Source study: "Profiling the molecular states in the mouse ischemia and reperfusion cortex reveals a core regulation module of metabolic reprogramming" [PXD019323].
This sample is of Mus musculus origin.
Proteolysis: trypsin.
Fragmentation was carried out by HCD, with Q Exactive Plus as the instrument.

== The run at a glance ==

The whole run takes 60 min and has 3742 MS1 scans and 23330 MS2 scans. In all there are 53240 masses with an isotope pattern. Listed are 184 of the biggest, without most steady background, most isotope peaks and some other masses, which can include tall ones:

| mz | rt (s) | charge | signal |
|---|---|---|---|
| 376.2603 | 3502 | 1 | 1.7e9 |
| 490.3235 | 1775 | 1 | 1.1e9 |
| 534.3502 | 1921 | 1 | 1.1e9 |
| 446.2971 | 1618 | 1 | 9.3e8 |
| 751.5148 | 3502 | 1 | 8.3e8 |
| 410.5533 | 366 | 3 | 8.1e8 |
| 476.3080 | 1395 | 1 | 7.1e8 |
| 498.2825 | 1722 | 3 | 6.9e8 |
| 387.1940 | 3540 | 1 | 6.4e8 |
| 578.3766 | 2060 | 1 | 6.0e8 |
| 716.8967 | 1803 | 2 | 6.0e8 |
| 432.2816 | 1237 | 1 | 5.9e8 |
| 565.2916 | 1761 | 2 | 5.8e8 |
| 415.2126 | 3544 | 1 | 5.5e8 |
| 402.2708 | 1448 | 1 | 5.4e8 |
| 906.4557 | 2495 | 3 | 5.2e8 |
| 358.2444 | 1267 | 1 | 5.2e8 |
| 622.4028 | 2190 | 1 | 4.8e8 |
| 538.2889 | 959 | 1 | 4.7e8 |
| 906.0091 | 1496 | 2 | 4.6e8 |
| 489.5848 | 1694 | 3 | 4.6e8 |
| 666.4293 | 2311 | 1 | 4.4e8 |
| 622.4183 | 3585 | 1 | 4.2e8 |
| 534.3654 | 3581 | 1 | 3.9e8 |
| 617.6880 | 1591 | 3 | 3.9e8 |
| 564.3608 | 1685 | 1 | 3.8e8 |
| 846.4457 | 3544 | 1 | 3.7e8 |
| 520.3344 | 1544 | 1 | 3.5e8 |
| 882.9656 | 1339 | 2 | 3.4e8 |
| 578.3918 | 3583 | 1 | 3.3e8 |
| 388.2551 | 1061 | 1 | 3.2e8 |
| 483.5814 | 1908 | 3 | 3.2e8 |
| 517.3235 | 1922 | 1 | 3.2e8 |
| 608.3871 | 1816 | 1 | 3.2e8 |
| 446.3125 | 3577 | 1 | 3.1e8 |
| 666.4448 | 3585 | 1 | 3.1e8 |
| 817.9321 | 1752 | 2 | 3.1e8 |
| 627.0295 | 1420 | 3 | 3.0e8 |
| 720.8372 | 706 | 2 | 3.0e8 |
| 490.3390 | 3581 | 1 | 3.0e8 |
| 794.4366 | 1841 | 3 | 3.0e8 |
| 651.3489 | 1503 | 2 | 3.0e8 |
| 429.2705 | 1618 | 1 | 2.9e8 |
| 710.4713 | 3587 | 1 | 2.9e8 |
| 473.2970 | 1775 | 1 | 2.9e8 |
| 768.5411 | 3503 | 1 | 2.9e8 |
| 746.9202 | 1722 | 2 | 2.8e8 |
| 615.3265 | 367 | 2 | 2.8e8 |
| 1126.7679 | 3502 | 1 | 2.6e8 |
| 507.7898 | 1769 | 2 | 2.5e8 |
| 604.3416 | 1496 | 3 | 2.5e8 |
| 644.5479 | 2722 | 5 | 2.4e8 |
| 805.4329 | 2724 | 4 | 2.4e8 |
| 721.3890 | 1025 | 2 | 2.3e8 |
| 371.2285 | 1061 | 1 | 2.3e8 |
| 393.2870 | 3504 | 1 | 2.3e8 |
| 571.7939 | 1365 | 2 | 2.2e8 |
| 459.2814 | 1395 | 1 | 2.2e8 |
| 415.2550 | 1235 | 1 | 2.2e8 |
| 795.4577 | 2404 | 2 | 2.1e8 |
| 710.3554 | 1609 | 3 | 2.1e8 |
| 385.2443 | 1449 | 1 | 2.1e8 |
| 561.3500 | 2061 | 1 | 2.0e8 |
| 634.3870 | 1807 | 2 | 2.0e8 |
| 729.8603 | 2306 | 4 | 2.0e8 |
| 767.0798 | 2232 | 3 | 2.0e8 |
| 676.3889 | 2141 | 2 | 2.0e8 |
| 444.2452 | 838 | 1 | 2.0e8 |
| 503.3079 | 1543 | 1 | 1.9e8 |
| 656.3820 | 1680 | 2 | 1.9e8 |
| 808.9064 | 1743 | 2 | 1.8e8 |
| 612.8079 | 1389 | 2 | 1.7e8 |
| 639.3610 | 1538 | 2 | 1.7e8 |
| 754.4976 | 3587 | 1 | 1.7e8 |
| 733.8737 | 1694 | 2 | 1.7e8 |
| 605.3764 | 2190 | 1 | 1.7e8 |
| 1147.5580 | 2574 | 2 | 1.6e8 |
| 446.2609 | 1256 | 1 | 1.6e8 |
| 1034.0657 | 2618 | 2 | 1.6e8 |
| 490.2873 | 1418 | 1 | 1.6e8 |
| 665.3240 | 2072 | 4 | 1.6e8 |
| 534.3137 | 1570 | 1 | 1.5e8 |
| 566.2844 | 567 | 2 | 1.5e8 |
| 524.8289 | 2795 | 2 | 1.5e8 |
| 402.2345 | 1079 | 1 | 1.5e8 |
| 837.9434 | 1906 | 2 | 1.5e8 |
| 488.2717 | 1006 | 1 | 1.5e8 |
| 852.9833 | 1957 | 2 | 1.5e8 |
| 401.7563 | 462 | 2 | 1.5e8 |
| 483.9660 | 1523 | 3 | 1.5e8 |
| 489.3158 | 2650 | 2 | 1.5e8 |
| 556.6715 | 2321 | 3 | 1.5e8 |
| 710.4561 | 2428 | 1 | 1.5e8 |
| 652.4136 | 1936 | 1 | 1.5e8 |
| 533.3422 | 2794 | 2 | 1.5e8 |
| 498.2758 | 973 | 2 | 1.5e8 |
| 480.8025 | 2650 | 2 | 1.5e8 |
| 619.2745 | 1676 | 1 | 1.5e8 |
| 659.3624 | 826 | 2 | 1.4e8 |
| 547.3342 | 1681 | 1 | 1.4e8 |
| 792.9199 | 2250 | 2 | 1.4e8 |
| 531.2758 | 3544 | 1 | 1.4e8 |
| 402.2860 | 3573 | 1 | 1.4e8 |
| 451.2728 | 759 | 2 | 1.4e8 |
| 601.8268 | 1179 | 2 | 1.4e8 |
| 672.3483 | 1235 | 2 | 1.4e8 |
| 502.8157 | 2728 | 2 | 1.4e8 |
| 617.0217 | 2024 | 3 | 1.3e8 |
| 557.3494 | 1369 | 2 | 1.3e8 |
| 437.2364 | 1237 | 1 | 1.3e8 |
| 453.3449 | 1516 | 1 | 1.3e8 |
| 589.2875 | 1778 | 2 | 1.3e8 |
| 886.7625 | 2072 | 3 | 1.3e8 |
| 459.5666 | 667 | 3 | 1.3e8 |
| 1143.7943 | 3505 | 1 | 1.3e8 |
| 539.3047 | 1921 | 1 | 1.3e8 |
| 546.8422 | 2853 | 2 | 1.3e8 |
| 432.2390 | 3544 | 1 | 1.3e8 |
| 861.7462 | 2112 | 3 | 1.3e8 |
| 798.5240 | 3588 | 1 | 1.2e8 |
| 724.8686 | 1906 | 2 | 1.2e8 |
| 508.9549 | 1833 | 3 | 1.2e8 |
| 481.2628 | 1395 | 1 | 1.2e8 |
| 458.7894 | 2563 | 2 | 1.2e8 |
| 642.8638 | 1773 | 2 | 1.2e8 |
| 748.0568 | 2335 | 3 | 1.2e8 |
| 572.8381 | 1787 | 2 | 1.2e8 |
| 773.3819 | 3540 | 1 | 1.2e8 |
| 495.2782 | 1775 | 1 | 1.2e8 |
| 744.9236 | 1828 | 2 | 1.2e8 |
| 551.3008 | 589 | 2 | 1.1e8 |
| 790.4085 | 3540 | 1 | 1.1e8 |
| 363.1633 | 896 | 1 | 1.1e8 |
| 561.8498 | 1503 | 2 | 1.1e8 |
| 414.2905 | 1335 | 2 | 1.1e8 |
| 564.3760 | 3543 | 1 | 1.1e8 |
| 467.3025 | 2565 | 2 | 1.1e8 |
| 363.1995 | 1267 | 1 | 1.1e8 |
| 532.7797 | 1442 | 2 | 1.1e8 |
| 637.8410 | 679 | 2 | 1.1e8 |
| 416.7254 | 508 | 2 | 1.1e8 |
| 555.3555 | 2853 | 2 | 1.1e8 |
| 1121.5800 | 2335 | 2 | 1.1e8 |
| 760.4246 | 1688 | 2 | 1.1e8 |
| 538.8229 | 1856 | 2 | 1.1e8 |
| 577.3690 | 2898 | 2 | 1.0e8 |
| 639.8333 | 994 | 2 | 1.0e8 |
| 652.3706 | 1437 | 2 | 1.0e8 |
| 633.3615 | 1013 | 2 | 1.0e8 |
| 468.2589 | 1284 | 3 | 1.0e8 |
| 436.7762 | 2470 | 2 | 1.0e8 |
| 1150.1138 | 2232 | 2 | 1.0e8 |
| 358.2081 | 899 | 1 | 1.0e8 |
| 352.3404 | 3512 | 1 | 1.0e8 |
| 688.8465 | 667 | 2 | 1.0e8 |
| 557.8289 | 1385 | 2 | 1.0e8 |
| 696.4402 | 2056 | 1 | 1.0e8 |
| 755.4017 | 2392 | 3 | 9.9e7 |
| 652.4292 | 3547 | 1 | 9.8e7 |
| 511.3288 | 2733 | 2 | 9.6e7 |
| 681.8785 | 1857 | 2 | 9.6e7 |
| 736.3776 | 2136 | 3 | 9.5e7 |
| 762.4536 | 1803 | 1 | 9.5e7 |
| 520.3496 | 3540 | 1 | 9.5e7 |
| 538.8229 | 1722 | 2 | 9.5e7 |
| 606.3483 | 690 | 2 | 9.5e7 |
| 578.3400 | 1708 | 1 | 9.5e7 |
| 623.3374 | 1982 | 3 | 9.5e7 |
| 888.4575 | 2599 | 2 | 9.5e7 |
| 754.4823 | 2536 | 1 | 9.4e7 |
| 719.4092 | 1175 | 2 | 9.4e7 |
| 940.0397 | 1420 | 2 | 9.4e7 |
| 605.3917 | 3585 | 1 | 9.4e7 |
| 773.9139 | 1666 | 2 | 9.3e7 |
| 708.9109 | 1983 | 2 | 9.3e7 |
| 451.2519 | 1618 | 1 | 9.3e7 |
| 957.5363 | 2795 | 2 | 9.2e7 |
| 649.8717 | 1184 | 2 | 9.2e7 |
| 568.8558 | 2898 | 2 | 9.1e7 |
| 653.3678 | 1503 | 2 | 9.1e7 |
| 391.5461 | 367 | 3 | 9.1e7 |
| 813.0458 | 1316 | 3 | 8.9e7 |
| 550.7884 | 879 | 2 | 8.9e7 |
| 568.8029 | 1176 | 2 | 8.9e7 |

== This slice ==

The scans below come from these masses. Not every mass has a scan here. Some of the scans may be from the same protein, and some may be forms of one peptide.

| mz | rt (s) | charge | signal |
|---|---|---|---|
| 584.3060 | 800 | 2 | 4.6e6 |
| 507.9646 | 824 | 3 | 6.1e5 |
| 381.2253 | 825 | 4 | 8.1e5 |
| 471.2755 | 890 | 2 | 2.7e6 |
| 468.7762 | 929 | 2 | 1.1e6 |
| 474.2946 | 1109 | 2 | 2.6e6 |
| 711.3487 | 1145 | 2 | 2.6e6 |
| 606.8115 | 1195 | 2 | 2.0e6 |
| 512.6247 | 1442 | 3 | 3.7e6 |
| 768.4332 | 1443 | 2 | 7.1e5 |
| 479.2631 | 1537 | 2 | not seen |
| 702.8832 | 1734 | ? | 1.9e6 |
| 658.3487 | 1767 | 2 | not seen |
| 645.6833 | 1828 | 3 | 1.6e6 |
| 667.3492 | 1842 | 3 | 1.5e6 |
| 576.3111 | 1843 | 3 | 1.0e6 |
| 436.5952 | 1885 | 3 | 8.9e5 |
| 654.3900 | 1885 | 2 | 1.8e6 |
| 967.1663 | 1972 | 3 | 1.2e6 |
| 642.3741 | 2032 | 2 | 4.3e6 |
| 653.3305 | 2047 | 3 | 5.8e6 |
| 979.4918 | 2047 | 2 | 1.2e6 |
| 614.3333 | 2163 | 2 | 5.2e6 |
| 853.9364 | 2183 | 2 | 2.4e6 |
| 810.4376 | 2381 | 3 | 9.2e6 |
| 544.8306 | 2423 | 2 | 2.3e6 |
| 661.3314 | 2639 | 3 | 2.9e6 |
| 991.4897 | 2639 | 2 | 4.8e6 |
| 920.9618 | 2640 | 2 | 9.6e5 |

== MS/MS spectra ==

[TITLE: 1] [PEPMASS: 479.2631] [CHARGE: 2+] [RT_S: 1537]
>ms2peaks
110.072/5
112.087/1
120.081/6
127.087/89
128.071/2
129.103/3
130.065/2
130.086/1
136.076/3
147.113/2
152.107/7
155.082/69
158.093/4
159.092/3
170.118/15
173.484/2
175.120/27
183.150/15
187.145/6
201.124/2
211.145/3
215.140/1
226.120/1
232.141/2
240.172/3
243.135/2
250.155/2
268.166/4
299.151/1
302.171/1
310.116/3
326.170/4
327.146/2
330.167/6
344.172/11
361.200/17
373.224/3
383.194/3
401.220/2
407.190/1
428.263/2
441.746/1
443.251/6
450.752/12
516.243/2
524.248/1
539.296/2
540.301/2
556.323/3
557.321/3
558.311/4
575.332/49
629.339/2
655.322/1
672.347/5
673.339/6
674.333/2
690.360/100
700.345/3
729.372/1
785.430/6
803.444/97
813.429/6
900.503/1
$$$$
Fragment assignments: y1 (175.12) | y2 (361.20) | y3 (575.33) | y4 (690.36) | y5 (803.44) | y6 (900.50) | y6^2 (450.75) | b2 (155.08) | b3 (268.17) | b4 (383.19) | y1-17 (158.09) | y2-17 (344.17) | y3-18 (557.32) | y3-17 (558.31) | y4-18 (672.35) | y4-17 (673.34) | y5-18 (785.43) | y6-18^2 (441.75) | b3-18 (250.16) | a2 (127.09) | a3 (240.17) | int(PL-28) (183.15) | int(PL) (211.15) | int(DK[+86.0368]-28) (302.17) | int(PLD) (326.17) | int(DK[+86.0368]) (330.17) | int(K[+86.0368]W-28) (373.22) | int(K[+86.0368]W) (401.22) | int(LDK[+86.0368]) (443.25) | int(PLDK[+86.0368]) (540.30) | imm. R-17 (112.09) | imm. W (159.09)
Sequence: GPLDK[+86.0368]WR (confidence 0.90)
Source protein: Large ribosomal subunit protein uL16-like (Rpl10l, P86048) (or a close relative)

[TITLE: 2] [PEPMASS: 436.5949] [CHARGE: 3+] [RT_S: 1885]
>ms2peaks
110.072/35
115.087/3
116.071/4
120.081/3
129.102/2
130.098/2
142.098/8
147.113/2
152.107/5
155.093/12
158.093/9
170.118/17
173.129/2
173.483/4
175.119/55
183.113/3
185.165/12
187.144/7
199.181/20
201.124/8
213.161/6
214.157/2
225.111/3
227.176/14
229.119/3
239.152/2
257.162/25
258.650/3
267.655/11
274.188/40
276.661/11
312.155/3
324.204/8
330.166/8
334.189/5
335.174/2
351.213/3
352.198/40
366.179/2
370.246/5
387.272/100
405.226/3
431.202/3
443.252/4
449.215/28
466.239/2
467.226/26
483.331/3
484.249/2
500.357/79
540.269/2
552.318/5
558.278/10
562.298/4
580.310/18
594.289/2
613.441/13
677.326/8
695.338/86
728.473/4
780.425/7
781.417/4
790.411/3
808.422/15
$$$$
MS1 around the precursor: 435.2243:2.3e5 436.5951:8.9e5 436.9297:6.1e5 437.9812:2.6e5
Fragment assignments: y1 (175.12) | y2 (274.19) | y3 (387.27) | y4 (500.36) | y5 (613.44) | y6 (728.47) | b2 (352.20) | b3 (467.23) | b4 (580.31) | b5 (695.34) | b6 (808.42) | y1-17 (158.09) | y2-17 (257.16) | y3-17 (370.25) | y4-17 (483.33) | b2-18 (334.19) | b2-17 (335.17) | b3-18 (449.22) | b3-18^2 (225.11) | b4-18 (562.30) | b5-18 (677.33) | b6-18 (790.41) | a2 (324.20) | a4 (552.32) | a6 (780.43) | int(IV-28) (185.17) | int(IL-28) (199.18) | int(DI-28) (201.12) | int(IV) (213.16) | int(IL) (227.18) | int(DI) (229.12) | int(K[+86.0368]D) (330.17) | int(K[+86.0368]DI) (443.25) | int(K[+86.0368]DID) (558.28) | imm. H (110.07)
Sequence: HK[+86.0368]DIDILIVR (confidence 0.90)
Source protein: Isocitrate dehydrogenase [NAD] subunit gamma 1, mitochondrial (Idh3g, P70404)

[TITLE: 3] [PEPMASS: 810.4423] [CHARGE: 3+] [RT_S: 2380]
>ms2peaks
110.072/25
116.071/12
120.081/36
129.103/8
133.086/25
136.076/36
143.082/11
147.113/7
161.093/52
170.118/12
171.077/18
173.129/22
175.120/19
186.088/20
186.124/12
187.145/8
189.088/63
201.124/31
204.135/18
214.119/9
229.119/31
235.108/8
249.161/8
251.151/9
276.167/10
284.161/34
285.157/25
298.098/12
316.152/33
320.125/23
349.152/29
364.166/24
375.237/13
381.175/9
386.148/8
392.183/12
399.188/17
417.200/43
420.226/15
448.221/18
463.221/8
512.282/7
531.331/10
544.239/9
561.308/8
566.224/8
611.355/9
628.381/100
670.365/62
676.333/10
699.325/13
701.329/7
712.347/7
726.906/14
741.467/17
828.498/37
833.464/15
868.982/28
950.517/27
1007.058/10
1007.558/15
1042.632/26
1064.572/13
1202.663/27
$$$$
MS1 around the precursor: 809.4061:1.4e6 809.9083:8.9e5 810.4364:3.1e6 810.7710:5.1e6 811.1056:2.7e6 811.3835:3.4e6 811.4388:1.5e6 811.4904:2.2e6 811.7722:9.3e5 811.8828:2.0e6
Fragment assignments: y1 (175.12) | y2 (276.17) | y3 (375.24) | y5 (531.33) | y6 (628.38) | y7 (741.47) | y8 (828.50) | y9 (1042.63) | y10 (1202.66) | y11^2 (670.37) | y12^2 (726.91) | y14^2 (833.46) | y15^2 (868.98) | y16^2 (950.52) | y17^2 (1007.06) | y18^2 (1064.57) | b2 (189.09) | b4 (417.20) | y6-17 (611.36) | b2-18 (171.08) | b3-18 (284.16) | b4-18 (399.19) | a2 (161.09) | int(SL-28) (173.13) | int(AN) (186.09) | int(NV-28) (186.12) | int(SL) (201.12) | int(NV) (214.12) | int(LD) (229.12) | int(YA) (235.11) | int(IH) (251.15) | int(ANV) (285.16) | int(HC[+57.0215]) (298.10) | int(SLD) (316.15) | int(YAN) (349.15) | int(DLY) (392.18) | int(YANV) (448.22) | int(DLYA) (463.22) | imm. H (110.07) | imm. Y (136.08) | y17^2 13C (1007.56)
Sequence: TSLDLYANVIHC[+57.0215]K[+86.0368]SLPGVVTR (confidence 0.90)
Source protein: Isocitrate dehydrogenase [NAD] subunit gamma 1, mitochondrial (Idh3g, P70404)

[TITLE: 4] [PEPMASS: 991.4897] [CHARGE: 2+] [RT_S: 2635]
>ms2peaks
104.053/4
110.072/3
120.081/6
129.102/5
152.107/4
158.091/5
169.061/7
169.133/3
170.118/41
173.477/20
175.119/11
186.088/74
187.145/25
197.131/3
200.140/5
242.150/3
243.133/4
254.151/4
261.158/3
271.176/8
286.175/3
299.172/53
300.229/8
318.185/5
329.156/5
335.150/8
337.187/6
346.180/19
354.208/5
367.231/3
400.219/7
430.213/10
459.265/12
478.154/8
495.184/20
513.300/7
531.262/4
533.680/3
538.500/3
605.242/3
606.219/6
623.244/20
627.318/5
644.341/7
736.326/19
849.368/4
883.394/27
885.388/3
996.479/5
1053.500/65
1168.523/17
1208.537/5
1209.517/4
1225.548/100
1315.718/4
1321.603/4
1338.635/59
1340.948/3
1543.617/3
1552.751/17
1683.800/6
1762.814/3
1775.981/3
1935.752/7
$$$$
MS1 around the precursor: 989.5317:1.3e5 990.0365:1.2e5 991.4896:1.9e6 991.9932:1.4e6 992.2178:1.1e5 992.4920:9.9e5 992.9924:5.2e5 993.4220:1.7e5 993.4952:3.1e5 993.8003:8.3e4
Fragment assignments: y1 (175.12) | y2 (335.15) | y3 (495.18) | y4 (623.24) | y5 (736.33) | y6 (883.39) | y7 (996.48) | y8 (1053.50) | y9 (1168.52) | y10 (1225.55) | y11 (1338.64) | y12 (1552.75) | y13 (1683.80) | b2 (186.09) | b3 (299.17) | b4 (430.21) | b5 (644.34) | y3-17 (478.15) | y4-17 (606.22) | y11-17 (1321.60) | b2-17 (169.06) | b5-17 (627.32) | a2 (158.09) | a3 (271.18) | int(LQ) (242.15) | int(LF) (261.16) | int(GLF) (318.19) | int(MK[+86.0368]) (346.18) | int(IMK[+86.0368]) (459.27) | imm. M (104.05) | imm. F (120.08)
Sequence: ANIMK[+86.0368]LGDGLFLQC[+57.0215]C[+57.0215]R (confidence 0.90)
Source protein: Isocitrate dehydrogenase [NAD] subunit gamma 1, mitochondrial (Idh3g, P70404)

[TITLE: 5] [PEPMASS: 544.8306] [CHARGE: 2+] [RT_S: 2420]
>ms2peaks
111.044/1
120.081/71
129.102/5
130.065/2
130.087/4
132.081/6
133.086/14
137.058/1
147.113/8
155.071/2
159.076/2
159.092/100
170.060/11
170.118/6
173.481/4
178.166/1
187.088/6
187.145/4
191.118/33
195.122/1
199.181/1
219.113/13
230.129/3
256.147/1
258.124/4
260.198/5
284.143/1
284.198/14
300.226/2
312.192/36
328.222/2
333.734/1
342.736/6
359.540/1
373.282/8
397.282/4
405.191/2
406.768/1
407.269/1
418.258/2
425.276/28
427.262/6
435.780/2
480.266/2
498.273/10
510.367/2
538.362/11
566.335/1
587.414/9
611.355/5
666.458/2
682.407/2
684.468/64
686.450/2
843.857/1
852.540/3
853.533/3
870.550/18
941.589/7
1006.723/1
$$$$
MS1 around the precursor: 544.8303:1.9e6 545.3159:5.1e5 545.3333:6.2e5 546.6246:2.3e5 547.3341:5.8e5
Fragment assignments: y1 (147.11) | y2 (260.20) | y3 (373.28) | y4 (587.41) | y5 (684.47) | y5^2 (342.74) | y6 (870.55) | y6^2 (435.78) | y7 (941.59) | b2 (219.11) | b3 (405.19) | y1-18 (129.10) | y1-17 (130.09) | y6-17^2 (427.26) | a2 (191.12) | int(AW-28) (230.13) | int(WP-28) (256.15) | int(AW) (258.12) | int(WP) (284.14) | int(PK[+86.0368]-28) (284.20) | int(K[+86.0368]I-28) (300.23) | int(PK[+86.0368]) (312.19) | int(K[+86.0368]I) (328.22) | int(PK[+86.0368]I) (425.28) | int(WPK[+86.0368]) (498.27) | int(PK[+86.0368]IL) (538.36) | int(WPK[+86.0368]I) (611.36) | imm. F (120.08) | imm. W (159.09)
Sequence: FAWPK[+86.0368]ILK (confidence 0.90)
Source protein: Band 4.1-like protein 1 (Epb41l1, Q9Z2H5) (or a close relative)

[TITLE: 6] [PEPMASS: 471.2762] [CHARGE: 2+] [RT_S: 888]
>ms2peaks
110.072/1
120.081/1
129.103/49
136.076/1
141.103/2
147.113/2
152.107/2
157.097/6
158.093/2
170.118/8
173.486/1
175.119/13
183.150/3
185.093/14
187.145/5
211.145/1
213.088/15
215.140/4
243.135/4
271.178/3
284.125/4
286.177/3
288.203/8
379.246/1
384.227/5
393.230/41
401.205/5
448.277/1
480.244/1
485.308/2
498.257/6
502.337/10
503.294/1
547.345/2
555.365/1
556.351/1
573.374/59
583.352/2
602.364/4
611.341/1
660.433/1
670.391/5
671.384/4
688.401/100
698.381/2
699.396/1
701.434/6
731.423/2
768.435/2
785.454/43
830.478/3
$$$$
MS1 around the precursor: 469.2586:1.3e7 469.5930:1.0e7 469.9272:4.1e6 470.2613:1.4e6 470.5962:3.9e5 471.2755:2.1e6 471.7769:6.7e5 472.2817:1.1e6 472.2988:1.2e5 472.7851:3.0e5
Fragment assignments: y1 (175.12) | y2 (288.20) | y3 (502.34) | y4 (573.37) | y5 (688.40) | y6 (785.45) | y6^2 (393.23) | b2 (157.10) | y1-17 (158.09) | y2-17 (271.18) | y3-17 (485.31) | y4-18 (555.37) | y4-17 (556.35) | y5-18 (670.39) | y6-18^2 (384.23) | a2 (129.10) | int(PD-28) (185.09) | int(PD) (213.09) | int(PDA) (284.13) | int(AK[+86.0368]) (286.18) | int(DAK[+86.0368]) (401.21) | int(PDAK[+86.0368]) (498.26) | int(PDAK[+86.0368]I) (611.34)
Sequence: GVPDAK[+86.0368]IR (confidence 0.90)
Source protein: Large ribosomal subunit protein uL16-like (Rpl10l, P86048) (or a close relative)

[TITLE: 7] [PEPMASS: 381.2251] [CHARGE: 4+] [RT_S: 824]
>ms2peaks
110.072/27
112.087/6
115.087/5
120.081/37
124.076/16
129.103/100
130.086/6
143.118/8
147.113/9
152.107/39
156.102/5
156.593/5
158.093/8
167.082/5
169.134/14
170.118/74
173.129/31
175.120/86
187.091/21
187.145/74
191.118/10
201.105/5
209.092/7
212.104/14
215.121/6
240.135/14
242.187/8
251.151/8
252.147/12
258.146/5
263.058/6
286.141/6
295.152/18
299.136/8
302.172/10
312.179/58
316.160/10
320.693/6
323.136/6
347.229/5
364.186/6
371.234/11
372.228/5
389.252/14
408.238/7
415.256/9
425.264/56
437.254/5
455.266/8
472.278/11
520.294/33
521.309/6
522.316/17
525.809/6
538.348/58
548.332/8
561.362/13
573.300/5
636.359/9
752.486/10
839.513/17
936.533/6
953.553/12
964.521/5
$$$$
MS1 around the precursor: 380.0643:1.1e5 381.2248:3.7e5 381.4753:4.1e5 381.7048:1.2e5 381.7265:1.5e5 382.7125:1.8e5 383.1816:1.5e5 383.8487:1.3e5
Fragment assignments: y1 (175.12) | y2 (312.18) | y2^2 (156.59) | y3 (425.26) | y4 (538.35) | y5 (752.49) | y6 (839.51) | y7 (953.55) | y8^2 (525.81) | b4 (472.28) | y1-17 (158.09) | y2-17 (295.15) | y3-17 (408.24) | y7-17 (936.53) | a2 (187.15) | int(PN) (212.10) | int(KE-18) (240.14) | int(LK) (242.19) | int(IH) (251.15) | int(KE) (258.15) | int(PNS) (299.14) | int(SK[+86.0368]) (302.17) | int(SK[+86.0368]L) (415.26) | imm. H (110.07) | imm. R-17 (112.09)
Sequence: TLKEPNSK[+86.0368]LIHR (confidence 0.90)
Source protein: Band 4.1-like protein 1 (Epb41l1, Q9Z2H5)

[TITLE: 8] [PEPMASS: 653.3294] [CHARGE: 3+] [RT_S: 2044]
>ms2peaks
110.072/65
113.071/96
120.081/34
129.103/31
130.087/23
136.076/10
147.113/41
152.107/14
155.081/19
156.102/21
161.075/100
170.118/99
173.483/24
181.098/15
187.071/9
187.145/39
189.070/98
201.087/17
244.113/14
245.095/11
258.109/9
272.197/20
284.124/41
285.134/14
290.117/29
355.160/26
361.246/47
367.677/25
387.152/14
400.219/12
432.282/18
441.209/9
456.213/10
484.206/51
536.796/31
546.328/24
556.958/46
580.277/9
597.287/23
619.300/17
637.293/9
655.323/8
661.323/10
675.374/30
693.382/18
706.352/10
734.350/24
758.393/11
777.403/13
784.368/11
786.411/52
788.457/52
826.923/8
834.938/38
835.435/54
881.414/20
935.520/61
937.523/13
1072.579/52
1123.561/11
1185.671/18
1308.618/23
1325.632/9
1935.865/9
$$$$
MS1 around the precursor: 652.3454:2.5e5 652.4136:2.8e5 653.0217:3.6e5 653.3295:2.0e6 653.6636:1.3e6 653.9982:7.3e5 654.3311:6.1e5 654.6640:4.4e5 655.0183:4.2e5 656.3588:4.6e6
Fragment assignments: y1 (147.11) | y2 (361.25) | y3 (432.28) | y4 (546.33) | y5 (675.37) | y6 (788.46) | y7 (935.52) | y8 (1072.58) | y8^2 (536.80) | y9 (1185.67) | y11^2 (693.38) | y13^2 (786.41) | y14^2 (834.94) | y14^3 (556.96) | b2 (189.07) | b3 (290.12) | y1-18 (129.10) | y1-17 (130.09) | y13-18^2 (777.40) | a2 (161.08) | int(PG) (155.08) | int(GE) (187.07) | int(EA) (201.09) | int(GEA) (258.11) | int(PGE) (284.12) | int(HF) (285.13) | int(PGEA) (355.16) | int(GEAE) (387.15) | int(NAK[+86.0368]) (400.22) | int(PGEAE) (484.21) | int(PGEAEI) (597.29) | imm. H (110.07) | imm. F (120.08) | y14^2 13C (835.44)
Sequence: GMTPGEAEIHFLENAK[+86.0368]K (confidence 0.90)
Source protein: Band 4.1-like protein 1 (Epb41l1, Q9Z2H5)

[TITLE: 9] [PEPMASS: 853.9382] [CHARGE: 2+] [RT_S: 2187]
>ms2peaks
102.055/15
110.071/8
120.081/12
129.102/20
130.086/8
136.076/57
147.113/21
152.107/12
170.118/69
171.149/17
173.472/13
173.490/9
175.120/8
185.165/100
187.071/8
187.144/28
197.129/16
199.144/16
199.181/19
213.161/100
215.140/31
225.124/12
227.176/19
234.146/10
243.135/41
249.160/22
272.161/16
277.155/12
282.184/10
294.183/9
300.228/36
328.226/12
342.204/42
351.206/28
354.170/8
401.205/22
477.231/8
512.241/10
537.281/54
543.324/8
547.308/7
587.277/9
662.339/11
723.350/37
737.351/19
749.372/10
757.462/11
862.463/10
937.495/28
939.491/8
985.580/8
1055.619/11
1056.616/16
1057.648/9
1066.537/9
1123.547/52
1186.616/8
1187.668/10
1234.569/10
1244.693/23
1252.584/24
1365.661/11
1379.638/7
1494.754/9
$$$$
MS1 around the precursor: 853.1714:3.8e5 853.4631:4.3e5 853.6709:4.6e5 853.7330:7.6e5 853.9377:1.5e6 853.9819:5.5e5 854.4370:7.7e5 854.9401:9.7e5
Fragment assignments: y1 (147.11) | y2 (294.18) | y3 (351.21) | y4 (537.28) | y6 (723.35) | y7 (937.50) | y8 (1066.54) | y9 (1123.55) | y10 (1252.58) | y11 (1365.66) | b2 (213.16) | b3 (342.20) | y1-18 (129.10) | y1-17 (130.09) | y2-17 (277.16) | y10-18 (1234.57) | a2 (185.17) | int(EG) (187.07) | int(LE-28) (215.14) | int(LE-18) (225.12) | int(LE) (243.14) | int(K[+86.0368]G) (272.16) | int(GEK[+86.0368]) (401.21) | imm. E (102.06) | imm. F (120.08)
Sequence: VLELEGEK[+86.0368]GEWGFK (confidence 0.90)
Source protein: COP9 signalosome complex subunit 2 (Cops2, P61202)

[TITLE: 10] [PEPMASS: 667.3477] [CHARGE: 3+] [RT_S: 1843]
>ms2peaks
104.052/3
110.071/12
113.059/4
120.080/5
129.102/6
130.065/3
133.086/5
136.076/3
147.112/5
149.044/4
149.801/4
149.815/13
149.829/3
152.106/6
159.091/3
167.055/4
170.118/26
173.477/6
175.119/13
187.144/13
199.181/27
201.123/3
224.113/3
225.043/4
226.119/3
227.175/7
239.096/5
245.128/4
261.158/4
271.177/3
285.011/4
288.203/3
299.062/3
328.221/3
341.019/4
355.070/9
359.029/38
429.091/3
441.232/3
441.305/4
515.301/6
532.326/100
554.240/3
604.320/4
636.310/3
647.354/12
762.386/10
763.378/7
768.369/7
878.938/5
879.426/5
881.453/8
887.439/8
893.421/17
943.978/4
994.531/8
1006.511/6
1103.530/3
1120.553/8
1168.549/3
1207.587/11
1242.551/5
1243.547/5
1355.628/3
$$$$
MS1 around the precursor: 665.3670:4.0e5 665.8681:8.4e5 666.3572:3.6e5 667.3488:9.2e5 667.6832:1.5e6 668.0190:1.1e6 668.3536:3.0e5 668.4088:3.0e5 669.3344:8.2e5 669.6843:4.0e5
Fragment assignments: y1 (175.12) | y2 (288.20) | y4 (532.33) | y5 (647.35) | y6 (762.39) | y7 (893.42) | y8 (1006.51) | y9 (1120.55) | y10 (1207.59) | y14^2 (887.44) | y15^2 (943.98) | b2 (227.18) | b3 (441.31) | b8 (994.53) | y2-17 (271.18) | y4-17 (515.30) | y9-17 (1103.53) | a2 (199.18) | int(PF) (245.13) | int(FI) (261.16) | imm. M (104.05) | imm. H (110.07) | imm. F (120.08)
Sequence: ILK[+86.0368]TNHSNIMDDPFIR (confidence 0.90)
Source protein: COP9 signalosome complex subunit 2 (Cops2, P61202)

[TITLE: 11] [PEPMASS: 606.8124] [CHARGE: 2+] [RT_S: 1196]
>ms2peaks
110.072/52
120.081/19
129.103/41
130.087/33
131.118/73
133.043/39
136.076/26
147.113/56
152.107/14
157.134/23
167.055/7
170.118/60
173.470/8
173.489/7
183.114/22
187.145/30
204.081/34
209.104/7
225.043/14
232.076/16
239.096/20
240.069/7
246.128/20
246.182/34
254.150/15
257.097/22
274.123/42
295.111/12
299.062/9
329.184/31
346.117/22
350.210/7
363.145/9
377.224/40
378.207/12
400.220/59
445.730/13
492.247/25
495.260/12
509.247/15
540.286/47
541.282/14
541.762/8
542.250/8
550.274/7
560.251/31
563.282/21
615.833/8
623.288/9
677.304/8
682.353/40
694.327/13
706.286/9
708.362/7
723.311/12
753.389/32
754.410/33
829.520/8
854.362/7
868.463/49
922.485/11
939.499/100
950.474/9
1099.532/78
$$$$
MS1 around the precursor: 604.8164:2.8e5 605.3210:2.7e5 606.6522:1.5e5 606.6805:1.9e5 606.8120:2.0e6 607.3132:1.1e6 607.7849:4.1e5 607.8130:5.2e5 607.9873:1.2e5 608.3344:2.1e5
Fragment assignments: y1 (147.11) | y2 (246.18) | y3 (377.22) | y4 (540.29) | y6 (868.46) | y7 (939.50) | y8 (1099.53) | y8^2 (550.27) | b2 (274.12) | y1-18 (129.10) | y1-17 (130.09) | a2 (246.13) | int(C[+57.0215]AN) (346.12) | int(ANK[+86.0368]) (400.22) | int(NK[+86.0368]Y) (492.25) | int(K[+86.0368]YM) (509.25) | int(C[+57.0215]ANK[+86.0368]) (560.25) | int(ANK[+86.0368]Y) (563.28) | int(NK[+86.0368]YM) (623.29) | imm. C(cam) (133.04) | imm. Y (136.08)
Sequence: IC[+57.0215]ANK[+86.0368]YMVK (confidence 0.90)
Source protein: Large ribosomal subunit protein uL16-like (Rpl10l, P86048) (or a close relative)

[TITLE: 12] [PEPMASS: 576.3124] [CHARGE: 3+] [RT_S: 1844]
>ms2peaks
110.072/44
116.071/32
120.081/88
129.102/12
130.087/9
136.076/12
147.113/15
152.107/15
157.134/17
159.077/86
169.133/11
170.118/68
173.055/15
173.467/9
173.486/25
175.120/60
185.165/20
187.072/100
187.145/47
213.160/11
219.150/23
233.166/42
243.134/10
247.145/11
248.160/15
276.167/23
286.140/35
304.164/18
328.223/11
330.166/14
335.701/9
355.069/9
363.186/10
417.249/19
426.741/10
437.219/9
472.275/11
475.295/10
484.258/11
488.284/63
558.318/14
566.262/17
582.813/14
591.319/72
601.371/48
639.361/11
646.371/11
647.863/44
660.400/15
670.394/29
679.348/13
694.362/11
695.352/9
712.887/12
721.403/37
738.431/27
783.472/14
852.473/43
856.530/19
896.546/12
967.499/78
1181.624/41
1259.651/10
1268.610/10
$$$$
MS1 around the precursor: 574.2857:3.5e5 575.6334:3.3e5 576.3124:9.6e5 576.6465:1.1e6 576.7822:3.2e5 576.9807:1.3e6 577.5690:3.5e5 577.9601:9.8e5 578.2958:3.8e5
Fragment assignments: y1 (175.12) | y2 (304.16) | y3 (417.25) | y4 (488.28) | y5 (601.37) | y6 (738.43) | y7 (852.47) | y7^2 (426.74) | y8 (967.50) | y8^2 (484.26) | y9 (1181.62) | y9^2 (591.32) | y10^2 (647.86) | y11^2 (721.40) | b2 (187.07) | b3 (286.14) | y9-17^2 (582.81) | y11-17^2 (712.89) | a2 (159.08) | int(VF-28) (219.15) | int(IE) (243.13) | int(VF) (247.15) | int(LK[+86.0368]) (328.22) | int(K[+86.0368]D) (330.17) | int(FLK[+86.0368]) (475.30) | imm. H (110.07) | imm. F (120.08)
Sequence: DAVFLK[+86.0368]DNHLAIER (confidence 0.90)
Source protein: Band 4.1-like protein 1 (Epb41l1, Q9Z2H5)

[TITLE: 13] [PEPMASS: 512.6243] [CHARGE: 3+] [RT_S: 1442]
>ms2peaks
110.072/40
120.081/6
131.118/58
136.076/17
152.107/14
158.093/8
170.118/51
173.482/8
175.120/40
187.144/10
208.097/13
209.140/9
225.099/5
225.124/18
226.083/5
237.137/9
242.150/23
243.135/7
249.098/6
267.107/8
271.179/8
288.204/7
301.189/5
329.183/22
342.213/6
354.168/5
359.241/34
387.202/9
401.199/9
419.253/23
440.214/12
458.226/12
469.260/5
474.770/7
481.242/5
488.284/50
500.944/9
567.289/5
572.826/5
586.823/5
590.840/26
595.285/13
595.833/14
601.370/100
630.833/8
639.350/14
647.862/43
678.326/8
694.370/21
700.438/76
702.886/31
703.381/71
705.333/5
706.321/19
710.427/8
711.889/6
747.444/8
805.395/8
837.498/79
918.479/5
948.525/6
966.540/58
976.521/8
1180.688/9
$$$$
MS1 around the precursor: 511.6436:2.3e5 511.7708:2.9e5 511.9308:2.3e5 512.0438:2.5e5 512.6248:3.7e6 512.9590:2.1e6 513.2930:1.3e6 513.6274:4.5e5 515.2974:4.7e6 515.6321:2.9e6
Fragment assignments: y1 (175.12) | y2 (288.20) | y3 (359.24) | y4 (488.28) | y5 (601.37) | y5^2 (301.19) | y6 (700.44) | y7 (837.50) | y7^2 (419.25) | y8 (966.54) | y9^2 (590.84) | y10^2 (647.86) | y11^2 (711.89) | b2 (242.15) | y1-17 (158.09) | y2-17 (271.18) | y3-17 (342.21) | y8-18 (948.53) | y8-18^2 (474.77) | y10-17^2 (639.35) | y11-18^2 (702.89) | y11-17^2 (703.38) | b2-17 (225.12) | b7-17 (918.48) | int(HV-28) (209.14) | int(HV) (237.14) | int(IE) (243.14) | int(EH-18) (249.10) | int(EH) (267.11) | int(NK[+86.0368]) (329.18) | int(NK[+86.0368]E-18) (440.21) | int(NK[+86.0368]E) (458.23) | int(K[+86.0368]EH) (481.24) | int(NK[+86.0368]EH) (595.29) | imm. H (110.07)
Sequence: LQNK[+86.0368]EHVIEALR (confidence 0.90)
Source protein: Large ribosomal subunit protein uL16-like (Rpl10l, P86048) (or a close relative)

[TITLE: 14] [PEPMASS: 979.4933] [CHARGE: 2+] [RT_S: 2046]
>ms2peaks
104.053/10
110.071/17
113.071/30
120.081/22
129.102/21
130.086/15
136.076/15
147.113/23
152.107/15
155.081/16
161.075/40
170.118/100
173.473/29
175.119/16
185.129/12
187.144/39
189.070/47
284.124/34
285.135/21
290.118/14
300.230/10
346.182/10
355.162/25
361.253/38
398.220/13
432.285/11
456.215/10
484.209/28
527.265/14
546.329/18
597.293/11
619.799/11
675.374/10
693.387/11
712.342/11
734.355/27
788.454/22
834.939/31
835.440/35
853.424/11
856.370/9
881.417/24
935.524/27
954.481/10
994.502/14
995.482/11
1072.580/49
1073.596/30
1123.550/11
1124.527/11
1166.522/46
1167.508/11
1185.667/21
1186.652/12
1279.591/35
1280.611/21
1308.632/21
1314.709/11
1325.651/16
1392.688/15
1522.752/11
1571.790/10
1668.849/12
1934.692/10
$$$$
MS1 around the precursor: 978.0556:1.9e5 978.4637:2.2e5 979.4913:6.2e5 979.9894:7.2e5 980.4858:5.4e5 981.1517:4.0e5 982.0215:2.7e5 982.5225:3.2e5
Same neutral mass as scan 8, at another charge and at about the same time. Shared peaks include scan 8's y4, y5, y6, y7, y8, y9, y11^2 and y14^2.
Fragment assignments: y1 (147.11) | y3 (432.29) | y4 (546.33) | y5 (675.37) | y6 (788.45) | y7 (935.52) | y8 (1072.58) | y9 (1185.67) | y10 (1314.71) | y11^2 (693.39) | y13 (1571.79) | y14 (1668.85) | y14^2 (834.94) | b2 (189.07) | b3 (290.12) | y1-18 (129.10) | y1-17 (130.09) | a2 (161.08) | int(PGE) (284.12) | int(PGEA) (355.16) | int(IHF) (398.22) | int(PGEAE) (484.21) | int(EIHF) (527.27) | int(PGEAEI) (597.29) | imm. M (104.05) | imm. H (110.07) | imm. F (120.08) | y14^2 13C (835.44)
Sequence: GMTPGEAEIHFLENAK[+86.0368]K (confidence 0.85)
Source protein: Band 4.1-like protein 1 (Epb41l1, Q9Z2H5)

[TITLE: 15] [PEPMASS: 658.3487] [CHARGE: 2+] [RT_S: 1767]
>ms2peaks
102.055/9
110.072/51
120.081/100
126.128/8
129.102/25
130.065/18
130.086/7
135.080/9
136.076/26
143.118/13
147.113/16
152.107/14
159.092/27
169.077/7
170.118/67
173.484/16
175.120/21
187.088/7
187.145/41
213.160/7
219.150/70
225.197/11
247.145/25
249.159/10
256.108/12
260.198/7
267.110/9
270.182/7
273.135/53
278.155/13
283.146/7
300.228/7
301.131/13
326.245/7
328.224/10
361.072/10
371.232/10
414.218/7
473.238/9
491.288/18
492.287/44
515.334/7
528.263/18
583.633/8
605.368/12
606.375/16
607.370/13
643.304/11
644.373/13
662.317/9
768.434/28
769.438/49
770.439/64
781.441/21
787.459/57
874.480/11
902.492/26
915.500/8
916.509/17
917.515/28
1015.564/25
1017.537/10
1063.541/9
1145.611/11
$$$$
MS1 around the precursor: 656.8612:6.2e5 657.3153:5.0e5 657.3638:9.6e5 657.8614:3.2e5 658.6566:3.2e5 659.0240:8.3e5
Fragment assignments: y1 (147.11) | y2 (260.20) | y6 (787.46) | y7 (902.49) | y8 (1015.56) | b2 (301.13) | b3 (414.22) | y1-18 (129.10) | y1-17 (130.09) | y3-18 (371.23) | y6-18 (769.44) | y6-17 (770.44) | a2 (273.14) | imm. E (102.06) | imm. W (159.09)
Sequence: NWLDPSK[+86.0368]EIK (confidence 0.90)
Source protein: Band 4.1-like protein 1 (Epb41l1, Q9Z2H5)

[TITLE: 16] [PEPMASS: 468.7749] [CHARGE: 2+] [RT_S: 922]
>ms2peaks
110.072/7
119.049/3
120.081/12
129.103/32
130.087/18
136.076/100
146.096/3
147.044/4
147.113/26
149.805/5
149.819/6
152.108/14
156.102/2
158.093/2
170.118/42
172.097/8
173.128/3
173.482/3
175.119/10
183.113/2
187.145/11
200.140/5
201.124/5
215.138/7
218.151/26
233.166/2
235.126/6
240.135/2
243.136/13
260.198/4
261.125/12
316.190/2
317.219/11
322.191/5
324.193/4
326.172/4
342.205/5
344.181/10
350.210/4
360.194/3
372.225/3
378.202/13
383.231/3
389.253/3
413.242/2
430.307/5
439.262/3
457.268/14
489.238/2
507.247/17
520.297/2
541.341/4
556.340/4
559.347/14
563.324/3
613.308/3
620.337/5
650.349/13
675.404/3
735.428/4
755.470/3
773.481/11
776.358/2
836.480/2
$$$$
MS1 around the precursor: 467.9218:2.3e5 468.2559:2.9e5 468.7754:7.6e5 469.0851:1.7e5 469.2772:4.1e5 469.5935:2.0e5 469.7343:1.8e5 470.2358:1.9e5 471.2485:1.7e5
Fragment assignments: y1 (147.11) | y2 (218.15) | y3 (317.22) | y4 (430.31) | y5 (559.35) | y6 (773.48) | b2 (378.20) | b3 (507.25) | b4 (620.34) | y1-18 (129.10) | y1-17 (130.09) | y2-18 (200.14) | y2-17 (201.12) | y5-18 (541.34) | y6-18 (755.47) | b2-18 (360.19) | b3-18 (489.24) | a2 (350.21) | int(EL-28) (215.14) | int(EL) (243.14) | int(K[+86.0368]E-28) (316.19) | int(ELV-18) (324.19) | int(K[+86.0368]E-18) (326.17) | int(ELV) (342.21) | int(K[+86.0368]E) (344.18) | int(ELVA) (413.24) | int(K[+86.0368]EL) (457.27) | int(K[+86.0368]ELV) (556.34) | imm. Y (136.08)
Sequence: YK[+86.0368]ELVAK (confidence 0.90)
Source protein: Histamine N-methyltransferase (Hnmt, Q91VF2)

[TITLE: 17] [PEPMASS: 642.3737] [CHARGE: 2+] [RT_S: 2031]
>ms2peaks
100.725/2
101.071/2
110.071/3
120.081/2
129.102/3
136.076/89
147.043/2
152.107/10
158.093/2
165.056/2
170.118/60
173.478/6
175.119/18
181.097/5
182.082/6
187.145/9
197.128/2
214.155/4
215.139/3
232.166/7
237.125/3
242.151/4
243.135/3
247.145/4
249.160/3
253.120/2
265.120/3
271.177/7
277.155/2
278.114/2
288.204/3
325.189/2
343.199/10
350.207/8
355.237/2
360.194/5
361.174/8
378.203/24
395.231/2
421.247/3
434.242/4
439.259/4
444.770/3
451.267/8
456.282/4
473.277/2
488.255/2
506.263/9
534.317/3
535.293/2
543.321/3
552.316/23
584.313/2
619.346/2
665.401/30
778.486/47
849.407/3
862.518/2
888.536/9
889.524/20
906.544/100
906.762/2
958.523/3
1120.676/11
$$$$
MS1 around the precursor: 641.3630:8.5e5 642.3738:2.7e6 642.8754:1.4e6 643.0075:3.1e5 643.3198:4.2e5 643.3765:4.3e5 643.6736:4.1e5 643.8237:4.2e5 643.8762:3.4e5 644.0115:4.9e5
Fragment assignments: y1 (175.12) | y2 (288.20) | y3 (451.27) | y4 (552.32) | y5 (665.40) | y6 (778.49) | y7 (906.54) | y8 (1120.68) | b2 (378.20) | b3 (506.26) | b4 (619.35) | y1-17 (158.09) | y2-17 (271.18) | y3-17 (434.24) | y4-17 (535.29) | y7-18 (888.54) | y7-17 (889.52) | y7-18^2 (444.77) | b2-18 (360.19) | b2-17 (361.17) | b3-18 (488.26) | a2 (350.21) | int(LT-28) (187.15) | int(LT-18) (197.13) | int(QL-28) (214.16) | int(LT) (215.14) | int(TY-28) (237.13) | int(QL) (242.15) | int(YI-28) (249.16) | int(TY) (265.12) | int(YI) (277.16) | int(K[+86.0368]Q) (343.20) | int(QLL) (355.24) | int(K[+86.0368]QL) (456.28) | imm. Q (101.07) | imm. Y (136.08)
Sequence: YK[+86.0368]QLLTYIR (confidence 0.90)
Source protein: COP9 signalosome complex subunit 2 (Cops2, P61202)

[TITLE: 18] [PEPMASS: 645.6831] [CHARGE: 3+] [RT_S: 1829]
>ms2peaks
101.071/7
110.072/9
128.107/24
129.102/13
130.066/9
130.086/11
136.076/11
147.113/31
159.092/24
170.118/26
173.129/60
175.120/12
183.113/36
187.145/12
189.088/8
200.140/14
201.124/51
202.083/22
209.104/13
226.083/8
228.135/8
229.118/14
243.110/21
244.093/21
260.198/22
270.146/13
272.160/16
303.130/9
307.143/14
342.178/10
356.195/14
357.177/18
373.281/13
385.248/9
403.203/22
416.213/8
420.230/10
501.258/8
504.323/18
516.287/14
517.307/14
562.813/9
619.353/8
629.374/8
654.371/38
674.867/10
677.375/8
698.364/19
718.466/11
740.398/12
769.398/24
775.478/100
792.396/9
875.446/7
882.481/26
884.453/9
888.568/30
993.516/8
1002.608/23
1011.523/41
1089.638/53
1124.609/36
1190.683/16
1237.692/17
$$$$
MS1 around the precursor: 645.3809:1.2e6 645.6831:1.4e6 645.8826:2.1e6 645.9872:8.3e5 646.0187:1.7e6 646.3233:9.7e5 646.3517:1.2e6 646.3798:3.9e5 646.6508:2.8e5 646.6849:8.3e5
Fragment assignments: y1 (175.12) | y3 (517.31) | y4 (654.37) | y5 (769.40) | y6 (882.48) | y7 (1011.52) | y8 (1124.61) | y8^2 (562.81) | y9 (1237.69) | y9^2 (619.35) | y11^2 (740.40) | b2 (229.12) | b3 (357.18) | y7-18 (993.52) | y10-17^2 (674.87) | a2 (201.12) | int(QVN) (342.18) | int(NQL) (356.20) | imm. Q (101.07) | imm. H (110.07)
Sequence: IDQVNQLLELDHQK[+86.0368]R (confidence 0.90)
Source protein: COP9 signalosome complex subunit 2 (Cops2, P61202)

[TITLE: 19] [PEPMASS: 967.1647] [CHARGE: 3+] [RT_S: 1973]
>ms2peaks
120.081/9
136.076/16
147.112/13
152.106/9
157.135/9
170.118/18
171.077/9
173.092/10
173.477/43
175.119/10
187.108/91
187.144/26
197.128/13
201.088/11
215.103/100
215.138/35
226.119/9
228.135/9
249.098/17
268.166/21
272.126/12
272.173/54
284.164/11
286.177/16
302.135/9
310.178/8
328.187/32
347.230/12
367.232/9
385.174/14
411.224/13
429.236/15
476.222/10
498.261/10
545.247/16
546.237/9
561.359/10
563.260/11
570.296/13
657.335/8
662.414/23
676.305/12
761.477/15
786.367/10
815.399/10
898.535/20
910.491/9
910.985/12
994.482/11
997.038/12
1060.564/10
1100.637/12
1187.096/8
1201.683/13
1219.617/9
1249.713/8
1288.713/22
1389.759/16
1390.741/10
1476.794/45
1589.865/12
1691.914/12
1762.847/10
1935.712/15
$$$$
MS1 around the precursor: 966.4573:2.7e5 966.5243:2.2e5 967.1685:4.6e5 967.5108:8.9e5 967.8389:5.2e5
Fragment assignments: y1 (147.11) | y3 (347.23) | y4 (561.36) | y5 (662.41) | y6 (761.48) | y7 (898.54) | y9 (1100.64) | y10 (1201.68) | y11 (1288.71) | y12 (1389.76) | y13 (1476.79) | y14 (1589.87) | y16^2 (910.49) | y20^2 (1060.56) | b2 (215.10) | b3 (328.19) | b4 (429.24) | b3-18 (310.18) | b4-18 (411.22) | b5-18 (498.26) | a2 (187.11) | int(AT) (173.09) | int(LT-28) (187.14) | int(LT-18) (197.13) | int(AE) (201.09) | int(LT) (215.14) | int(TAE) (302.14) | imm. Y (136.08) | y16^2 13C (910.99)
Sequence: DVLTSTYGATAETLSTSTTTHVTK[+86.0368]TVK (confidence 0.90)
Source protein: Band 4.1-like protein 1 (Epb41l1, Q9Z2H5)

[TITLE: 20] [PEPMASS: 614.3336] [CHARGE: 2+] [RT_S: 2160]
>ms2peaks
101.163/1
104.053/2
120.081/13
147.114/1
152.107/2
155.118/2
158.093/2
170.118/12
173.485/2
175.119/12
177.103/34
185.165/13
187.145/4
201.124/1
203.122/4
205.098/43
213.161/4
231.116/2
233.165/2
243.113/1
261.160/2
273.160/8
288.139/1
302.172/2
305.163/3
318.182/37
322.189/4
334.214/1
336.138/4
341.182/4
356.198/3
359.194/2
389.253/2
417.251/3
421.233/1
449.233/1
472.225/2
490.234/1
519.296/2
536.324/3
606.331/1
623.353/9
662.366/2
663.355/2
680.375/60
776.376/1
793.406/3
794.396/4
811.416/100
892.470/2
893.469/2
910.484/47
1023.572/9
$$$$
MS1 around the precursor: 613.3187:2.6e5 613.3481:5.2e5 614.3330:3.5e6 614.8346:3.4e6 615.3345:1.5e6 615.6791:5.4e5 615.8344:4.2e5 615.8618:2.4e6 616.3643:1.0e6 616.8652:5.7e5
Fragment assignments: y1 (175.12) | y2 (322.19) | y3 (536.32) | y4 (623.35) | y5 (680.38) | y6 (811.42) | y7 (910.48) | y8 (1023.57) | b2 (205.10) | b3 (318.18) | b4 (417.25) | y1-17 (158.09) | y2-17 (305.16) | y3-17 (519.30) | y4-17 (606.33) | y5-18 (662.37) | y6-18 (793.41) | y6-17 (794.40) | y7-18 (892.47) | a2 (177.10) | a4 (389.25) | int(LV-28) (185.17) | int(VM-28) (203.12) | int(LV) (213.16) | int(VM) (231.12) | int(FL-28) (233.17) | int(FL) (261.16) | int(VMG) (288.14) | int(SK[+86.0368]) (302.17) | int(GSK[+86.0368]-18) (341.18) | int(GSK[+86.0368]) (359.19) | int(MGSK[+86.0368]) (490.23) | imm. M (104.05) | imm. F (120.08)
Sequence: GFLVMGSK[+86.0368]FR (confidence 0.90)
Source protein: Band 4.1-like protein 1 (Epb41l1, Q9Z2H5)

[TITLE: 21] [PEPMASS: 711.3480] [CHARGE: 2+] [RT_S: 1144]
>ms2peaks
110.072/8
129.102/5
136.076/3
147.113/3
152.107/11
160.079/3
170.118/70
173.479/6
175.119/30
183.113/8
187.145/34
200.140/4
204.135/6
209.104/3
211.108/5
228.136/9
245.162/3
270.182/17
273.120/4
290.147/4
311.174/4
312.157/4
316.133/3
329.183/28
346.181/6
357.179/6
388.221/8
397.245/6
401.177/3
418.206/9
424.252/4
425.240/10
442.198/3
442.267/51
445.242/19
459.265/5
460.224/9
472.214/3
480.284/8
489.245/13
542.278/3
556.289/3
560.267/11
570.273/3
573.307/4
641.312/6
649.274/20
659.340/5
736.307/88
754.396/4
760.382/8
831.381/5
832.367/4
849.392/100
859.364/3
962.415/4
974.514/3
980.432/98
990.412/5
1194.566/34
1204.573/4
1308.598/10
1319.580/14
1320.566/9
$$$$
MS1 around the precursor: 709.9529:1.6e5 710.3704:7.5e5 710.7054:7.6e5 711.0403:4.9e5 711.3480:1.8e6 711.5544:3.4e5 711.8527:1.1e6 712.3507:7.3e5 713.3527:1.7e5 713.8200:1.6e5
Fragment assignments: y1 (175.12) | y2 (290.15) | y4 (418.21) | y5 (489.25) | y6 (649.27) | y7 (736.31) | y8 (849.39) | y9 (980.43) | y10 (1194.57) | y11 (1308.60) | b2 (228.14) | b3 (442.27) | b4 (573.31) | y2-17 (273.12) | y4-17 (401.18) | y5-17 (472.21) | y6-18^2 (316.13) | y8-18 (831.38) | y8-17 (832.37) | y9-18 (962.42) | b2-17 (211.11) | b3-17 (425.24) | a2 (200.14) | int(NK[+86.0368]) (329.18) | int(K[+86.0368]M) (346.18) | int(K[+86.0368]ML) (459.27) | int(NK[+86.0368]M) (460.22)
Sequence: INK[+86.0368]MLSC[+57.0215]AGADR (confidence 0.90)
Source protein: Large ribosomal subunit protein uL16-like (Rpl10l, P86048) (or a close relative)

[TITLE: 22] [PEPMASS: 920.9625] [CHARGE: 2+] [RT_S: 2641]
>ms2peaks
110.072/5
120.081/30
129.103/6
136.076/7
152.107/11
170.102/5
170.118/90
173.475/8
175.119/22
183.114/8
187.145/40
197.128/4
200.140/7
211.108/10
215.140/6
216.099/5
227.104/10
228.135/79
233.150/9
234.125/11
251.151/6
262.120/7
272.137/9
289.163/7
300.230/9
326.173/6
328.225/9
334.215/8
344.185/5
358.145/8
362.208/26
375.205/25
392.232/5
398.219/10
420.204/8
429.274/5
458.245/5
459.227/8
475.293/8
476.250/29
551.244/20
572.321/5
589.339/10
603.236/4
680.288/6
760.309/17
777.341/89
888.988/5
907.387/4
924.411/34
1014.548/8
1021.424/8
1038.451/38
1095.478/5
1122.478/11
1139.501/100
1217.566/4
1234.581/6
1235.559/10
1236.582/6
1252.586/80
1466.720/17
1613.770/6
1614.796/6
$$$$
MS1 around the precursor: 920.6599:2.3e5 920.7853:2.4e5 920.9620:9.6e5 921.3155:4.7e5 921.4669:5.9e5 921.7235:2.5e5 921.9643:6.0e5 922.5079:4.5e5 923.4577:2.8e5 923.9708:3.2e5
Fragment assignments: y1 (175.12) | y2 (289.16) | y3 (420.20) | y4 (551.24) | y5 (680.29) | y6 (777.34) | y7 (924.41) | y8 (1038.45) | y9 (1139.50) | y10 (1252.59) | y11 (1466.72) | b2 (228.14) | b3 (375.21) | b4 (589.34) | y2-17 (272.14) | y6-17 (760.31) | y7-17 (907.39) | y8-17 (1021.42) | y9-17 (1122.48) | y10-18 (1234.58) | y10-17 (1235.56) | b2-17 (211.11) | b9-18^2 (572.32) | a2 (200.14) | int(LT-28) (187.15) | int(LT-18) (197.13) | int(LT) (215.14) | int(TN) (216.10) | int(PE) (227.10) | int(NF-28) (234.13) | int(NF) (262.12) | int(K[+86.0368]L-28) (300.23) | int(K[+86.0368]L) (328.23) | int(FK[+86.0368]-28) (334.22) | int(PEM) (358.15) | int(FK[+86.0368]) (362.21) | int(K[+86.0368]LT) (429.27) | int(FK[+86.0368]L) (475.29) | int(NFK[+86.0368]) (476.25) | imm. F (120.08)
Sequence: INFK[+86.0368]LTNFPEMMNR (confidence 0.90)
Source protein: COP9 signalosome complex subunit 2 (Cops2, P61202)

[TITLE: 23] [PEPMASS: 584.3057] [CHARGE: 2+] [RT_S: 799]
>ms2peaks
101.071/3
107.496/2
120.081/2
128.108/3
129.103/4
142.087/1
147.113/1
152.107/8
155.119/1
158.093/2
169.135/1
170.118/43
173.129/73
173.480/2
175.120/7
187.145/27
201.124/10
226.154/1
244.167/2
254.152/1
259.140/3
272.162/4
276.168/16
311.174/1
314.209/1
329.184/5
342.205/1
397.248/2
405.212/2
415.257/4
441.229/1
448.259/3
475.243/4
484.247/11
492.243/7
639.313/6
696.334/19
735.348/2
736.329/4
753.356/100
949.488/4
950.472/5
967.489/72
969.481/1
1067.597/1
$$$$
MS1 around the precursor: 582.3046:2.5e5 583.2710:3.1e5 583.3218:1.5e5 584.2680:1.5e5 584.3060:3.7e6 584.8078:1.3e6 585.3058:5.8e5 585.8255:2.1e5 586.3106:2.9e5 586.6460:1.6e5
Fragment assignments: y1 (175.12) | y2 (276.17) | y3 (405.21) | y4 (492.24) | y5 (639.31) | y6 (696.33) | y7 (753.36) | y8 (967.49) | y8^2 (484.25) | b2 (201.12) | b3 (415.26) | y1-17 (158.09) | y2-17 (259.14) | y7-18 (735.35) | y7-17 (736.33) | y8-18^2 (475.24) | b3-18 (397.25) | a2 (173.13) | int(K[+86.0368]G-28) (244.17) | int(K[+86.0368]G) (272.16) | int(VK[+86.0368]) (314.21) | int(K[+86.0368]GG) (329.18) | imm. F (120.08)
Sequence: TVK[+86.0368]GGFSETR (confidence 0.90)
Source protein: Band 4.1-like protein 1 (Epb41l1, Q9Z2H5)

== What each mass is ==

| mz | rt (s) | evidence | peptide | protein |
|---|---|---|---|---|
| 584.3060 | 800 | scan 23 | TVK[+86.0368]GGFSETR | Epb41l1 |
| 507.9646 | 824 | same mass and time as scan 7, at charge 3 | TLKEPNSK[+86.0368]LIHR | Epb41l1 |
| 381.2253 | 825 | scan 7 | TLKEPNSK[+86.0368]LIHR | Epb41l1 |
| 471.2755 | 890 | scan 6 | GVPDAK[+86.0368]IR | Rpl10l (or a close relative) |
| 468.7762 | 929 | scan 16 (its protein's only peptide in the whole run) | YK[+86.0368]ELVAK | Hnmt (rests on one peptide) |
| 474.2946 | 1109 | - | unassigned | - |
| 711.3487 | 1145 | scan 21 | INK[+86.0368]MLSC[+57.0215]AGADR | Rpl10l (or a close relative) |
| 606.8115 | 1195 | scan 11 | IC[+57.0215]ANK[+86.0368]YMVK | Rpl10l (or a close relative) |
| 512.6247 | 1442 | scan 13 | LQNK[+86.0368]EHVIEALR | Rpl10l (or a close relative) |
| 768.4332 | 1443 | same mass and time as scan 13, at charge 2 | LQNK[+86.0368]EHVIEALR | Rpl10l (or a close relative) |
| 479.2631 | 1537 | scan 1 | GPLDK[+86.0368]WR | Rpl10l (or a close relative) |
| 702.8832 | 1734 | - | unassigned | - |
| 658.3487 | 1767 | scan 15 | NWLDPSK[+86.0368]EIK | Epb41l1 |
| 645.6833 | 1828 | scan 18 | IDQVNQLLELDHQK[+86.0368]R | Cops2 |
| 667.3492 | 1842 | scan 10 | ILK[+86.0368]TNHSNIMDDPFIR | Cops2 |
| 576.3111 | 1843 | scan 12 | DAVFLK[+86.0368]DNHLAIER | Epb41l1 |
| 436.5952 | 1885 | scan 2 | HK[+86.0368]DIDILIVR | Idh3g |
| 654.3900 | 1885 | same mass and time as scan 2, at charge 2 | HK[+86.0368]DIDILIVR | Idh3g |
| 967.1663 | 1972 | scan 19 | DVLTSTYGATAETLSTSTTTHVTK[+86.0368]TVK | Epb41l1 |
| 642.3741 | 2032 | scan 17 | YK[+86.0368]QLLTYIR | Cops2 |
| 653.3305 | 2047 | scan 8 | GMTPGEAEIHFLENAK[+86.0368]K | Epb41l1 |
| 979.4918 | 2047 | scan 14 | GMTPGEAEIHFLENAK[+86.0368]K | Epb41l1 |
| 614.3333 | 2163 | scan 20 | GFLVMGSK[+86.0368]FR | Epb41l1 |
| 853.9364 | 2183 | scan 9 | VLELEGEK[+86.0368]GEWGFK | Cops2 |
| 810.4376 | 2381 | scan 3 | TSLDLYANVIHC[+57.0215]K[+86.0368]SLPGVVTR | Idh3g |
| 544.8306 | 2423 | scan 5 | FAWPK[+86.0368]ILK | Epb41l1 (or a close relative) |
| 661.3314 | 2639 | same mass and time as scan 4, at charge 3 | ANIMK[+86.0368]LGDGLFLQC[+57.0215]C[+57.0215]R | Idh3g |
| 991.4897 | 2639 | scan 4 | ANIMK[+86.0368]LGDGLFLQC[+57.0215]C[+57.0215]R | Idh3g |
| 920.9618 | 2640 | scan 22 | INFK[+86.0368]LTNFPEMMNR | Cops2 |

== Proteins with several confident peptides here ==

- Scans 1, 6, 11, 13 and 21: 5 peptides of Large ribosomal subunit protein uL16-like (Rpl10l, P86048). These scans cover residues 25-32, 70-78, 99-110, 142-153 and 204-210 of its 214 residues. Each could also come from a close relative.
- Scans 2, 3 and 4: 3 peptides of Isocitrate dehydrogenase [NAD] subunit gamma 1, mitochondrial (Idh3g, P70404). These scans cover residues 137-167 and 222-237 of its 393 residues.
- Scans 5, 7, 8, 12, 14, 15, 19, 20 and 23: 8 peptides of Band 4.1-like protein 1 (Epb41l1, Q9Z2H5). These scans cover residues 150-159, 263-279, 319-326, 385-394, 517-528, 590-603 and 788-821 of its 879 residues. 1 of the peptides could also come from a close relative.
- Scans 9, 10, 17, 18 and 22: 5 peptides of COP9 signalosome complex subunit 2 (Cops2, P61202). These scans cover residues 57-70, 78-100, 329-344 and 402-416 of its 443 residues.